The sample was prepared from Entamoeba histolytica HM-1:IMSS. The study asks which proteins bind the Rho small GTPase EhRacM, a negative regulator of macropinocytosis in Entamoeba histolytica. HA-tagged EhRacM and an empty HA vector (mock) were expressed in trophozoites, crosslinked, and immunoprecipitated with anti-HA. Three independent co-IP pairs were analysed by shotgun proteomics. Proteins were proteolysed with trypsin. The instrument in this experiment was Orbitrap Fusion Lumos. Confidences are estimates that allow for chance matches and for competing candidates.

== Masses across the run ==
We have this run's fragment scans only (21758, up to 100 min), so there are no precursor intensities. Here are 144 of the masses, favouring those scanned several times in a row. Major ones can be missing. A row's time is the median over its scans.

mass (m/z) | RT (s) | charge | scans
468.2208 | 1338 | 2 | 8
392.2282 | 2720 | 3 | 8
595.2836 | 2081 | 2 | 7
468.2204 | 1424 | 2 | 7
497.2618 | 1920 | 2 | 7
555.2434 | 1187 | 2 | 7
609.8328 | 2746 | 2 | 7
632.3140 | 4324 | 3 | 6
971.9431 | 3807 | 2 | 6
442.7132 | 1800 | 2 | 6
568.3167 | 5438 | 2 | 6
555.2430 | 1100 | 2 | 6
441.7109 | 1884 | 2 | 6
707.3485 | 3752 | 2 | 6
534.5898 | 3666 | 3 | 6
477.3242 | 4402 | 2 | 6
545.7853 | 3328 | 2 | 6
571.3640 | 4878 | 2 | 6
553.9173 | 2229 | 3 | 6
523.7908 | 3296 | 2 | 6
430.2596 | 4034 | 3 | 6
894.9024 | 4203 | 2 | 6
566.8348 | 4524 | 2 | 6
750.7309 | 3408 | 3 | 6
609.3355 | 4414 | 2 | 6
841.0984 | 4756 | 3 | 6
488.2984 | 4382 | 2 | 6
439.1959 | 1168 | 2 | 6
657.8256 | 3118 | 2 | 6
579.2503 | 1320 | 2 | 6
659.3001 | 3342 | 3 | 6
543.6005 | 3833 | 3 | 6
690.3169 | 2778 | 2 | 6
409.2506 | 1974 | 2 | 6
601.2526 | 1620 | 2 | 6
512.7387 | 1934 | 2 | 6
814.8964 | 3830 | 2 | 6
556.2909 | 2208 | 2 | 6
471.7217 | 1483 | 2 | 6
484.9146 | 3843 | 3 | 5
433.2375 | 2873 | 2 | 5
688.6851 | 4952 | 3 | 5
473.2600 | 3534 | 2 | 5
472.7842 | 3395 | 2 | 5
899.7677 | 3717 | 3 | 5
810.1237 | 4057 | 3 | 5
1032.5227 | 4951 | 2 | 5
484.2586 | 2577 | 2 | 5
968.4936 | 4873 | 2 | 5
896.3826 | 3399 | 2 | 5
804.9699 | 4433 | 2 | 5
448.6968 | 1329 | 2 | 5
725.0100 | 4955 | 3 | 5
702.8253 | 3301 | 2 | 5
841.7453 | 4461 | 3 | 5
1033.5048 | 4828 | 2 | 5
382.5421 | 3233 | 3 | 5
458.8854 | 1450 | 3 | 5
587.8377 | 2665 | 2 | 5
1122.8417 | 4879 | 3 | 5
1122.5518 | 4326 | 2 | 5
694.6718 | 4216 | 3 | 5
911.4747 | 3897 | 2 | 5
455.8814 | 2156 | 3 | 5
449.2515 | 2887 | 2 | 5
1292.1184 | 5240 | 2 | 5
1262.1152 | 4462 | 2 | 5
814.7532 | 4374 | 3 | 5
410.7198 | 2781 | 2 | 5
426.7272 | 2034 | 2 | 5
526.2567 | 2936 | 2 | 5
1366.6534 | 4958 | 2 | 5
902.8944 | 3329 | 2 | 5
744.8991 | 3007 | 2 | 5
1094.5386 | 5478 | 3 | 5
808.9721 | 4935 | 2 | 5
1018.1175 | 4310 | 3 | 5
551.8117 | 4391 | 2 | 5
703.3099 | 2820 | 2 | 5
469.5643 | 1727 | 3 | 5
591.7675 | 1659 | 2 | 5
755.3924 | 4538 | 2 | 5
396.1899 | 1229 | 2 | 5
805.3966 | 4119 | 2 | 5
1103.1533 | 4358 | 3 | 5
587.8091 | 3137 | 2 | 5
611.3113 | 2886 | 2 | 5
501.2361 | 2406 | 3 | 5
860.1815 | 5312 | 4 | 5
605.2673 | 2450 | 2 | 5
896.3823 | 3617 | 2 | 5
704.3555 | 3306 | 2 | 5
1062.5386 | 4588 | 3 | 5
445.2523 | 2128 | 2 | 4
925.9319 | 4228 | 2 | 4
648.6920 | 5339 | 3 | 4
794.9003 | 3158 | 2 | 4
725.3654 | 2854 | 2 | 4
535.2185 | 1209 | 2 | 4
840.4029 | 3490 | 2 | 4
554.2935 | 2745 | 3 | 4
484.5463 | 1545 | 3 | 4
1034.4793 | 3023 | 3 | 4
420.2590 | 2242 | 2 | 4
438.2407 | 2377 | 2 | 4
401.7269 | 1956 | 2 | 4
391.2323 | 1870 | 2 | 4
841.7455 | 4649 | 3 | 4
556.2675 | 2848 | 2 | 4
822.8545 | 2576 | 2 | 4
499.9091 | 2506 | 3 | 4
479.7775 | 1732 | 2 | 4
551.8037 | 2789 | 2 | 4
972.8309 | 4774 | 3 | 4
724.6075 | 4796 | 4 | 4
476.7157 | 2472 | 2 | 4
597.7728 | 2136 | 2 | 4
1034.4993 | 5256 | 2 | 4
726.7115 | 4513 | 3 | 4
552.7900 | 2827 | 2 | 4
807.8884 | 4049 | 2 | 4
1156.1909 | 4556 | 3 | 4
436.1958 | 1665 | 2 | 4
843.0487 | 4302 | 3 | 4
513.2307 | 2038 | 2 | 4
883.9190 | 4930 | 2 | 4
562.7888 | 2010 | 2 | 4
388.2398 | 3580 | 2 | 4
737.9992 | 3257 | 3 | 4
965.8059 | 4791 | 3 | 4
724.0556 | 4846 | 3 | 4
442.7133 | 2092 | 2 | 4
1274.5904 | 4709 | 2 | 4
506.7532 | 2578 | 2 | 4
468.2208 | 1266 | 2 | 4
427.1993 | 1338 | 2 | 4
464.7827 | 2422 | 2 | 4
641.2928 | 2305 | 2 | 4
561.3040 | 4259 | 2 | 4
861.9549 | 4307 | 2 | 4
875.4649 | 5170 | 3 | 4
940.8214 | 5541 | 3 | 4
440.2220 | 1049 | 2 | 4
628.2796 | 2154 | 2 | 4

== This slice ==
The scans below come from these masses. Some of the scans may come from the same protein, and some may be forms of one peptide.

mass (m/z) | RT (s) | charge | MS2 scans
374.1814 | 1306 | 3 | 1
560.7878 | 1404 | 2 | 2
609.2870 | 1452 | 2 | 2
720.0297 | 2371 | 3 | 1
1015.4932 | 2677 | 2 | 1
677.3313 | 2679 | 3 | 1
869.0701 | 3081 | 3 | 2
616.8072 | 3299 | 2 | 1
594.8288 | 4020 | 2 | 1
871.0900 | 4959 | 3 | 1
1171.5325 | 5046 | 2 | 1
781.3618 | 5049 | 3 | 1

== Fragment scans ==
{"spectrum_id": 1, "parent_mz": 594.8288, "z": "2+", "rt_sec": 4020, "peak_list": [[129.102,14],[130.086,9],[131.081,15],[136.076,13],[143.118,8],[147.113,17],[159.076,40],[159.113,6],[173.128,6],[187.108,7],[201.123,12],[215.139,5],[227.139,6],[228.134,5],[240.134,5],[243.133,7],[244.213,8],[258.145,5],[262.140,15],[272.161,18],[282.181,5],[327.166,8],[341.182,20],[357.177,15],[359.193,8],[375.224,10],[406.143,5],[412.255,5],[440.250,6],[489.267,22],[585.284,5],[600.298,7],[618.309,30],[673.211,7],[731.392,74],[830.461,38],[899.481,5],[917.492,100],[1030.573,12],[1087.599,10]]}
Proposed sequence: TGLSVLENLDK
Chance of being right: 0.99
Next best: none
Protein: Uncharacterized protein (EHI_083620, C4M946)
Assigned peaks: 917.492 = y8 | 731.392 = y6 | 159.076 = b2 | 830.461 = y7 | 618.309 = y5 | 489.267 = y4 | 341.182 = b4-H2O | 272.161 = b3 | 147.113 = y1 | 262.140 = y2 | 131.081 = a2 | 357.177 = internal LEN | 129.102 = y1-H2O | 201.123 = internal LS | 1030.573 = y9 | 1087.599 = y10 | 375.224 = y3 | 130.086 = y1-NH3 | 359.193 = b4 | 187.108 = internal SV | 600.298 = y5-H2O | 243.133 = internal LE | 159.113 = internal SV-CO | 440.250 = b5-H2O | 173.128 = internal LS-CO | 240.134 = internal GLS-H2O | 899.481 = y8-H2O | 258.145 = internal GLS | 228.134 = internal NL | 215.139 = internal LE-CO

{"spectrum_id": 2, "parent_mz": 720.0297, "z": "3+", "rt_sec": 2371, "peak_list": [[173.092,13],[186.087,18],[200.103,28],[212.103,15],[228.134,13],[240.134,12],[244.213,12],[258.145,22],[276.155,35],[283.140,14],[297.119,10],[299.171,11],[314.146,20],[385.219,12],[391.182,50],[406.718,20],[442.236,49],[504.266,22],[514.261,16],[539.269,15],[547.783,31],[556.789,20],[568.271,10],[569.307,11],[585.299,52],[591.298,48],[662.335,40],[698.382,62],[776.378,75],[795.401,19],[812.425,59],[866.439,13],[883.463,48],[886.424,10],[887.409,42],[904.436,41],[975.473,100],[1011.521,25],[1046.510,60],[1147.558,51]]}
Proposed sequence: KQQEALNAQTAAQNASIDEK
Chance of being right: 0.99
Next best: none
Protein: Uncharacterized protein (EHI_083620, C4M946)
Assigned peaks: 975.473 = y9 | 776.378 = y7 | 698.382 = b6 | 1046.510 = y10 | 812.425 = b7 | 585.299 = b5 | 1147.558 = y11 | 391.182 = y3 | 442.236 = b8++ | 883.463 = b8 | 591.298 = y5 | 887.409 = y8-NH3 | 904.436 = y8 | 662.335 = y6 | 276.155 = y2 | 547.783 = b10-H2O++ | 200.103 = internal AQ | 1011.521 = b9 | 258.145 = y2-H2O | 504.266 = y4 | 314.146 = internal NAQ | 406.718 = b7++ | 556.789 = b10++ | 795.401 = b7-NH3 | 186.087 = internal NA | 514.261 = b4 | 228.134 = internal LN | 866.439 = b8-NH3 | 173.092 = internal TA | 385.219 = b3 | 240.134 = b2-NH3 | 299.171 = internal ALN | 568.271 = b5-NH3 | 886.424 = y8-H2O

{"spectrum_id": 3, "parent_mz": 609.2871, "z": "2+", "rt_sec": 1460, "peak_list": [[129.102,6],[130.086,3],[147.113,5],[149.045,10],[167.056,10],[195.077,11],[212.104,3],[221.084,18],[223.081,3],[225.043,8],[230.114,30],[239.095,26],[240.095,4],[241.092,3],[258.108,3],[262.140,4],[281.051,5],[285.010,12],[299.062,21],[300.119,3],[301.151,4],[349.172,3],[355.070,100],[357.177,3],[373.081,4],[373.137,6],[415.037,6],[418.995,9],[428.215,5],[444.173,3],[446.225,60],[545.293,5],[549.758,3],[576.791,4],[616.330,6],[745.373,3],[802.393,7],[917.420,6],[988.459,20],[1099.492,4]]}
Proposed sequence: TQADGEAVPSDK
Chance of being right: 0.99
Next best: none
Protein: Uncharacterized protein (EHI_083620, C4M946)
Assigned peaks: 446.225 = y4 | 230.114 = b2 | 988.459 = y10 | 802.393 = y8 | 129.102 = y1-H2O | 917.420 = y9 | 373.137 = internal ADGE | 616.330 = y6 | 147.113 = y1 | 428.215 = y4-H2O | 545.293 = y5 | 262.140 = y2 | 301.151 = b3 | 1099.492 = y11-NH3 | 130.086 = y1-NH3 | 349.172 = y3 | 549.758 = y11-H2O++ | 258.108 = internal GEA | 357.177 = internal GEAV | 745.373 = y7 | 212.104 = b2-H2O | 300.119 = internal PSD

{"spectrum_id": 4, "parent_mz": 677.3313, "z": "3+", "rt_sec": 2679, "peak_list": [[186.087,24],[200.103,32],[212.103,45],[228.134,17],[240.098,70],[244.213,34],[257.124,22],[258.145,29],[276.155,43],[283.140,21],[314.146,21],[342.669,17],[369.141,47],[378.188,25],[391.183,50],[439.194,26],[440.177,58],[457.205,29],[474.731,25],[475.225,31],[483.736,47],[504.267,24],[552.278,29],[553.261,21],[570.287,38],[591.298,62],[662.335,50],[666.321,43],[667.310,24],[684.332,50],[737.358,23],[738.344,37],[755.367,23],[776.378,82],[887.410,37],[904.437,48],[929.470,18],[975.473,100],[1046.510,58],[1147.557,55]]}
Against scan 2, the neutral mass is about 128.10 Da lighter. Recurring here: that scan's y4, y5, y6, y7, y8, y9, y10 and y11. Shifted by that mass: that scan's b3 to 257.124 (b2 here), b5 to 457.205 (b4 here), b6 to 570.287 (b5 here), b7 to 684.332 (b6 here), b8 to 755.367 (b7 here).
Proposed sequence: QQEALNAQTAAQNASIDEK
Chance of being right: 0.99
Next best: none
Protein: Uncharacterized protein (EHI_083620, C4M946)
Assigned peaks: 975.473 = y9 | 776.378 = y7 | 240.098 = b2-NH3 | 591.298 = y5 | 440.177 = b4-NH3 | 1046.510 = y10 | 1147.557 = y11 | 391.183 = y3 | 684.332 = b6 | 662.335 = y6 | 904.437 = y8 | 369.141 = b3-NH3 | 276.155 = y2 | 666.321 = b6-H2O | 570.287 = b5 | 738.344 = b7-NH3 | 887.410 = y8-NH3 | 200.103 = internal AQ | 258.145 = y2-H2O | 457.205 = b4 | 552.278 = b5-H2O | 439.194 = b4-H2O | 504.267 = y4 | 186.087 = internal NA | 667.310 = b6-NH3 | 737.358 = b7-H2O | 755.367 = b7 | 257.124 = b2 | 553.261 = b5-NH3 | 314.146 = internal NAQ | 228.134 = internal LN

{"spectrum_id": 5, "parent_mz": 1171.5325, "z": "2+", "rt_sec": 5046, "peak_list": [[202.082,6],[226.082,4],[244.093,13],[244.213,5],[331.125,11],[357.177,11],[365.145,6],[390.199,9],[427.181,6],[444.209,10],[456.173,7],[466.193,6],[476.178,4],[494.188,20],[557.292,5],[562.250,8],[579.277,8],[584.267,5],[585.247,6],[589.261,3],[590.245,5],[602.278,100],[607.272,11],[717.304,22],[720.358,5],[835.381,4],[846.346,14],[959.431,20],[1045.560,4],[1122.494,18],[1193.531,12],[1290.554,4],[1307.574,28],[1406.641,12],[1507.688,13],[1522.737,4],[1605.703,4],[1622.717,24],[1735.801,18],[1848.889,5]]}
Proposed sequence: YSNELLDTVNAYLEDPDNEK
Chance of being right: 0.99
Next best: none
Protein: Uncharacterized protein (EHI_083620, C4M946)
Assigned peaks: 602.278 = y5 | 1307.574 = y11 | 1622.717 = y14 | 717.304 = y6 | 959.431 = y8 | 494.188 = b4 | 1122.494 = y9 | 1735.801 = y15 | 846.346 = y7 | 1507.688 = y13 | 244.093 = internal NE | 1406.641 = y12 | 1193.531 = y10 | 357.177 = internal NEL | 607.272 = b5 | 331.125 = internal SNE | 444.209 = internal SNEL | 390.199 = y3 | 579.277 = a5 | 456.173 = internal PDNE | 466.193 = a4 | 365.145 = b3 | 585.247 = y5-NH3 | 202.082 = internal SN | 584.267 = y5-H2O | 720.358 = b6 | 590.245 = b5-NH3 | 1848.889 = y16 | 1290.554 = y11-NH3 | 1605.703 = y14-NH3 | 226.082 = internal NE-H2O | 476.178 = b4-H2O | 835.381 = b7 | 589.261 = b5-H2O

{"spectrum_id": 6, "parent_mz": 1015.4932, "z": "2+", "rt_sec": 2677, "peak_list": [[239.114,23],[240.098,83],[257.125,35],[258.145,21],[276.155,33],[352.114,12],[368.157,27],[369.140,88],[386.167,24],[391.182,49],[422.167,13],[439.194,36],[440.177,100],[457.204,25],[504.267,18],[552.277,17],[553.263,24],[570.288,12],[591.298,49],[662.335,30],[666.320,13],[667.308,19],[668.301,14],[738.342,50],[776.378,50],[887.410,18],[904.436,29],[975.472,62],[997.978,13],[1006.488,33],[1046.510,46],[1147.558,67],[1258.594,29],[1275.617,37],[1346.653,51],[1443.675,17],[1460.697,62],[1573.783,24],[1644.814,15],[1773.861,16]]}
Same neutral mass as scan 4, at another charge and at about the same time. Shared peaks include that scan's y4, y5, y6, y7, y8, y9, y10 and y11.
Proposed sequence: QQEALNAQTAAQNASIDEK
Chance of being right: 0.99
Next best: none
Protein: Uncharacterized protein (EHI_083620, C4M946)
Assigned peaks: 440.177 = b4-NH3 | 369.140 = b3-NH3 | 240.098 = b2-NH3 | 1147.558 = y11 | 975.472 = y9 | 1460.697 = y14 | 1346.653 = y13 | 738.342 = b7-NH3 | 776.378 = y7 | 591.298 = y5 | 391.182 = y3 | 1046.510 = y10 | 1275.617 = y12 | 439.194 = b4-H2O | 257.125 = b2 | 276.155 = y2 | 1006.488 = prec-H2O++ | 662.335 = y6 | 904.436 = y8 | 1258.594 = y12-NH3 | 368.157 = b3-H2O | 457.204 = b4 | 553.263 = b5-NH3 | 1573.783 = y15 | 386.167 = b3 | 239.114 = b2-H2O | 258.145 = y2-H2O | 667.308 = b6-NH3 | 887.410 = y8-NH3 | 504.267 = y4 | 1443.675 = y14-NH3 | 552.277 = b5-H2O | 1773.861 = y17 | 1644.814 = y16 | 666.320 = b6-H2O | 570.288 = b5

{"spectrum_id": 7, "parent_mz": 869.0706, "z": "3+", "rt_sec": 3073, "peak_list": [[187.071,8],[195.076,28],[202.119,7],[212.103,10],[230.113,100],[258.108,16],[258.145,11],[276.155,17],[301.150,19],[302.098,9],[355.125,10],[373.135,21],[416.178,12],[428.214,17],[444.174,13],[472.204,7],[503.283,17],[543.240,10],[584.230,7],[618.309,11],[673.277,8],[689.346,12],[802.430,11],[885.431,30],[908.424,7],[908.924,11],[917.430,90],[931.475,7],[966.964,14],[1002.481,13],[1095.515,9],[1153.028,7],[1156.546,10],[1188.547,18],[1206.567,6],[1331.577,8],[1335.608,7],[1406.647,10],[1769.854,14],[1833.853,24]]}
Against scan 3, the neutral mass is about 1387.63 Da heavier. Shared peaks include that scan's b2 and b3. Moved by the same mass: that scan's y4 to 1833.853 (y16 here).
Proposed sequence: TQADGEAVPSDKAEM[+15.9949]QELADNIEK
Chance of being right: 0.99
Next best: none
Protein: Uncharacterized protein (EHI_083620, C4M946)
Assigned peaks: 230.113 = b2 | 917.430 = y16++ | 885.431 = y16-CH4SO++ | 1833.853 = y16 | 373.135 = internal ADGE | 301.150 = b3 | 1188.547 = y22++ | 503.283 = y4 | 428.214 = internal PSDK | 276.155 = y2 | 258.108 = internal QE | 966.964 = y17++ | 1769.854 = y16-CH4SO | 1002.481 = y18++ | 689.346 = y6 | 416.178 = b4 | 258.145 = y2-H2O | 618.309 = y5 | 908.924 = y16-NH3++ | 802.430 = y7 | 1406.647 = y12 | 1156.546 = y22-CH4SO++ | 212.103 = b2-H2O | 1095.515 = y20++ | 302.098 = internal DGE | 187.071 = internal AD | 673.277 = b7 | 202.119 = a2 | 472.204 = internal DNIE | 931.475 = y8 | 1335.608 = y11 | 1153.028 = y21++ | 584.230 = b6-H2O | 908.424 = y16-H2O++ | 1206.567 = y10

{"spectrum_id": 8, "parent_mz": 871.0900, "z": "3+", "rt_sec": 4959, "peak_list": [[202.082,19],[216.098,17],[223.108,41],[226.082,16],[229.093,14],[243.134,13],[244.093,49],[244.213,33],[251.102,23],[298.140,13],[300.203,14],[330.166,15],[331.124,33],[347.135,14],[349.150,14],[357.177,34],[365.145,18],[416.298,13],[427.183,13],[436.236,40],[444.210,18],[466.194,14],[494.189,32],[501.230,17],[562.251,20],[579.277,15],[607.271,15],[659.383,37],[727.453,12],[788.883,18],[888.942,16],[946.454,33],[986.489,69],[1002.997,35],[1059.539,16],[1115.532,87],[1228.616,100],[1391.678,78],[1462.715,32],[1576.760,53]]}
Against scan 5, the neutral mass is about 269.20 Da heavier. The peaks in common include scan 5's b3, b4 and b5. Moved by the same mass: scan 5's y3 to 659.383 (y5 here), y6 to 986.489 (y8 here), y7 to 1115.532 (y9 here), y8 to 1228.616 (y10 here), y9 to 1391.678 (y11 here).
Proposed sequence: YSNELLDTVNAYLEDPDNEKLR
Chance of being right: 0.99
Next best: none
Protein: Uncharacterized protein (EHI_083620, C4M946)
Assigned peaks: 1228.616 = y10 | 1115.532 = y9 | 1391.678 = y11 | 986.489 = y8 | 1576.760 = y13 | 244.093 = internal NE | 223.108 = a2 | 436.236 = y7++ | 659.383 = y5 | 1002.997 = y17++ | 357.177 = internal NEL | 331.124 = internal SNE | 946.454 = y16++ | 1462.715 = y12 | 494.189 = b4 | 251.102 = b2 | 202.082 = internal SN | 444.210 = internal SNEL | 365.145 = b3 | 788.883 = y13++ | 216.098 = internal NE-CO | 226.082 = internal NE-H2O | 888.942 = y15++ | 1059.539 = y18++ | 330.166 = internal LDT | 607.271 = b5 | 579.277 = a5 | 347.135 = b3-H2O | 466.194 = a4 | 349.150 = internal NAY | 416.298 = y3 | 243.134 = internal EL

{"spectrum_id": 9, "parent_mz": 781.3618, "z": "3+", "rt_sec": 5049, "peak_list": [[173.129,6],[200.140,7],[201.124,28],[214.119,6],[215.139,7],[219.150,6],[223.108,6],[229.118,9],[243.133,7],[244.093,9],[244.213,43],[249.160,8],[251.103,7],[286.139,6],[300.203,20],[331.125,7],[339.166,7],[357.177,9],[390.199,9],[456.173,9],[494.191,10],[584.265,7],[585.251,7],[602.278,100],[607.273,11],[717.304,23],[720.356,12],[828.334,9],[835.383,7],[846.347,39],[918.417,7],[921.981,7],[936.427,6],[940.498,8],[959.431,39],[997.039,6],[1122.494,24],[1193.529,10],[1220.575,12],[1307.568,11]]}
Same neutral mass as scan 5, in a different charge state and at about the same time. Recurring here: that scan's y3, y5, y6, y7, y8, y9, y10 and y11.
Proposed sequence: YSNELLDTVNAYLEDPDNEK
Chance of being right: 0.99
Next best: none
Protein: Uncharacterized protein (EHI_083620, C4M946)
Assigned peaks: 602.278 = y5 | 846.347 = y7 | 959.431 = y8 | 201.124 = internal TV | 1122.494 = y9 | 717.304 = y6 | 1220.575 = b11 | 720.356 = b6 | 607.273 = b5 | 1307.568 = y11 | 1193.529 = y10 | 494.191 = b4 | 828.334 = y7-H2O | 229.118 = internal LD | 456.173 = internal PDNE | 390.199 = y3 | 244.093 = internal NE | 357.177 = internal NEL | 585.251 = y5-NH3 | 584.265 = y5-H2O | 918.417 = b8-H2O | 243.133 = internal EL | 251.103 = b2 | 835.383 = b7 | 215.139 = internal EL-CO | 331.125 = internal SNE | 339.166 = internal NEL-H2O | 173.129 = internal TV-CO | 214.119 = internal VN | 936.427 = b8 | 223.108 = a2

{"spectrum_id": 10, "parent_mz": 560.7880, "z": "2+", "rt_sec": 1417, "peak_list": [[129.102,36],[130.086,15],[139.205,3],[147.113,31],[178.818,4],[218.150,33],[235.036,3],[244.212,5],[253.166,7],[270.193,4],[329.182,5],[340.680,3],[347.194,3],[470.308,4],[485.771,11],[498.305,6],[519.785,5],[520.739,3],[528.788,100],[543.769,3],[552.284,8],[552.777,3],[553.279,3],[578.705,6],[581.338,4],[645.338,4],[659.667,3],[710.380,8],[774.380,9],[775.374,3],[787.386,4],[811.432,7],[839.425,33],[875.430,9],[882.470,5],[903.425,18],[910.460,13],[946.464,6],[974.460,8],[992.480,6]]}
Proposed sequence: LRVEM[+15.9949]EEAK
Chance of being right: 0.99
Next best: none
Protein: Uncharacterized protein (EHI_083620, C4M946)
Assigned peaks: 528.788 = prec-CH4SO++ | 129.102 = y1-H2O | 218.150 = y2 | 839.425 = b7-CH4SO | 147.113 = y1 | 903.425 = b7 | 130.086 = y1-NH3 | 910.460 = b8-CH4SO | 875.430 = a7 | 774.380 = b6 | 974.460 = b8 | 710.380 = b6-CH4SO | 253.166 = b2-NH3 | 946.464 = a8 | 498.305 = b4 | 329.182 = y3-H2O | 470.308 = a4 | 270.193 = b2 | 787.386 = y7-CH4SO | 581.338 = b5-CH4SO | 645.338 = b5 | 347.194 = y3

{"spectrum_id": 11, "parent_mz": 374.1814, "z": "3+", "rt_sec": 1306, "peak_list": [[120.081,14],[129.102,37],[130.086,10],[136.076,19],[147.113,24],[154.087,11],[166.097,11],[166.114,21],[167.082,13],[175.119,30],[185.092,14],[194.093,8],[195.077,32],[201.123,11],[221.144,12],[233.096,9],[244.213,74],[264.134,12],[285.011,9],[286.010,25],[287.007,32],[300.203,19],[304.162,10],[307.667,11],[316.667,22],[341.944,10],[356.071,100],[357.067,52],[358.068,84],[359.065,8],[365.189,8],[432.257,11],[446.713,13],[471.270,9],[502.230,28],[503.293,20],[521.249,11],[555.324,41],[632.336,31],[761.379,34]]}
Proposed sequence: VEMEEAKER
Chance of being right: 0.99
Next best: none
Protein: Uncharacterized protein (EHI_083620, C4M946)
Assigned peaks: 761.379 = y6 | 632.336 = y5 | 175.119 = y1 | 502.230 = y8-H2O++ | 503.293 = y4 | 446.713 = y7++ | 432.257 = y3 | 307.667 = y5-H2O++ | 201.123 = a2 | 304.162 = y2

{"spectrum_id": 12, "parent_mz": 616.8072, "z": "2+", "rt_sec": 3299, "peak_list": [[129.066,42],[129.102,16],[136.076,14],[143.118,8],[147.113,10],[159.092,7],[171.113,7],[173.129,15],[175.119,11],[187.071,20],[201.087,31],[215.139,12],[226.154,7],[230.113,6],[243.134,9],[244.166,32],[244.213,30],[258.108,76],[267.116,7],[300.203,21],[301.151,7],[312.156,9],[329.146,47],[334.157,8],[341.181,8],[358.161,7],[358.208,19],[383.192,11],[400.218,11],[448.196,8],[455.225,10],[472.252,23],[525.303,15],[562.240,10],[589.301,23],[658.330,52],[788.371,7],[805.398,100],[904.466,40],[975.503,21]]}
Proposed sequence: AGEAVFWNNPK
Chance of being right: 0.99
Next best: none
Protein: Uncharacterized protein (EHI_083620, C4M946)
Assigned peaks: 805.398 = y6 | 258.108 = b3 | 658.330 = y5 | 329.146 = b4 | 129.066 = b2 | 904.466 = y7 | 244.166 = y2 | 201.087 = internal EA | 472.252 = y4 | 975.503 = y8 | 187.071 = internal GE | 358.208 = y3 | 129.102 = y1-H2O | 562.240 = internal FWNN | 147.113 = y1 | 455.225 = y4-NH3 | 341.181 = y3-NH3 | 143.118 = internal AV-CO | 334.157 = internal FW | 448.196 = internal FWN | 301.151 = a4 | 788.371 = y6-NH3 | 171.113 = internal AV | 159.092 = W immonium | 226.154 = y2-H2O | 230.113 = a3

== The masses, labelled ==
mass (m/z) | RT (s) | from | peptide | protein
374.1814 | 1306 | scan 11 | VEMEEAKER | Uncharacterized protein (C4M946)
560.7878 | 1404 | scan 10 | LRVEM[+15.9949]EEAK | Uncharacterized protein (C4M946)
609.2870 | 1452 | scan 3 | TQADGEAVPSDK | Uncharacterized protein (C4M946)
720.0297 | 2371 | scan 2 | KQQEALNAQTAAQNASIDEK | Uncharacterized protein (C4M946)
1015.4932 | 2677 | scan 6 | QQEALNAQTAAQNASIDEK | Uncharacterized protein (C4M946)
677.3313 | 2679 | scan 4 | QQEALNAQTAAQNASIDEK | Uncharacterized protein (C4M946)
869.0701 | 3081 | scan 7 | TQADGEAVPSDKAEM[+15.9949]QELADNIEK | Uncharacterized protein (C4M946)
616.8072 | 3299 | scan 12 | AGEAVFWNNPK | Uncharacterized protein (C4M946)
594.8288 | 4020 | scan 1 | TGLSVLENLDK | Uncharacterized protein (C4M946)
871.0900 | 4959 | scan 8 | YSNELLDTVNAYLEDPDNEKLR | Uncharacterized protein (C4M946)
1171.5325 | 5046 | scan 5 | YSNELLDTVNAYLEDPDNEK | Uncharacterized protein (C4M946)
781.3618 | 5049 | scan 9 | YSNELLDTVNAYLEDPDNEK | Uncharacterized protein (C4M946)

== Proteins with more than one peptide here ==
- Scans 1, 2, 3, 4, 5, 6, 7, 8, 9, 10, 11 and 12: 10 peptides of Uncharacterized protein (EHI_083620, C4M946). These scans cover residues 187-241, 262-281 and 297-318 of its 1653 residues.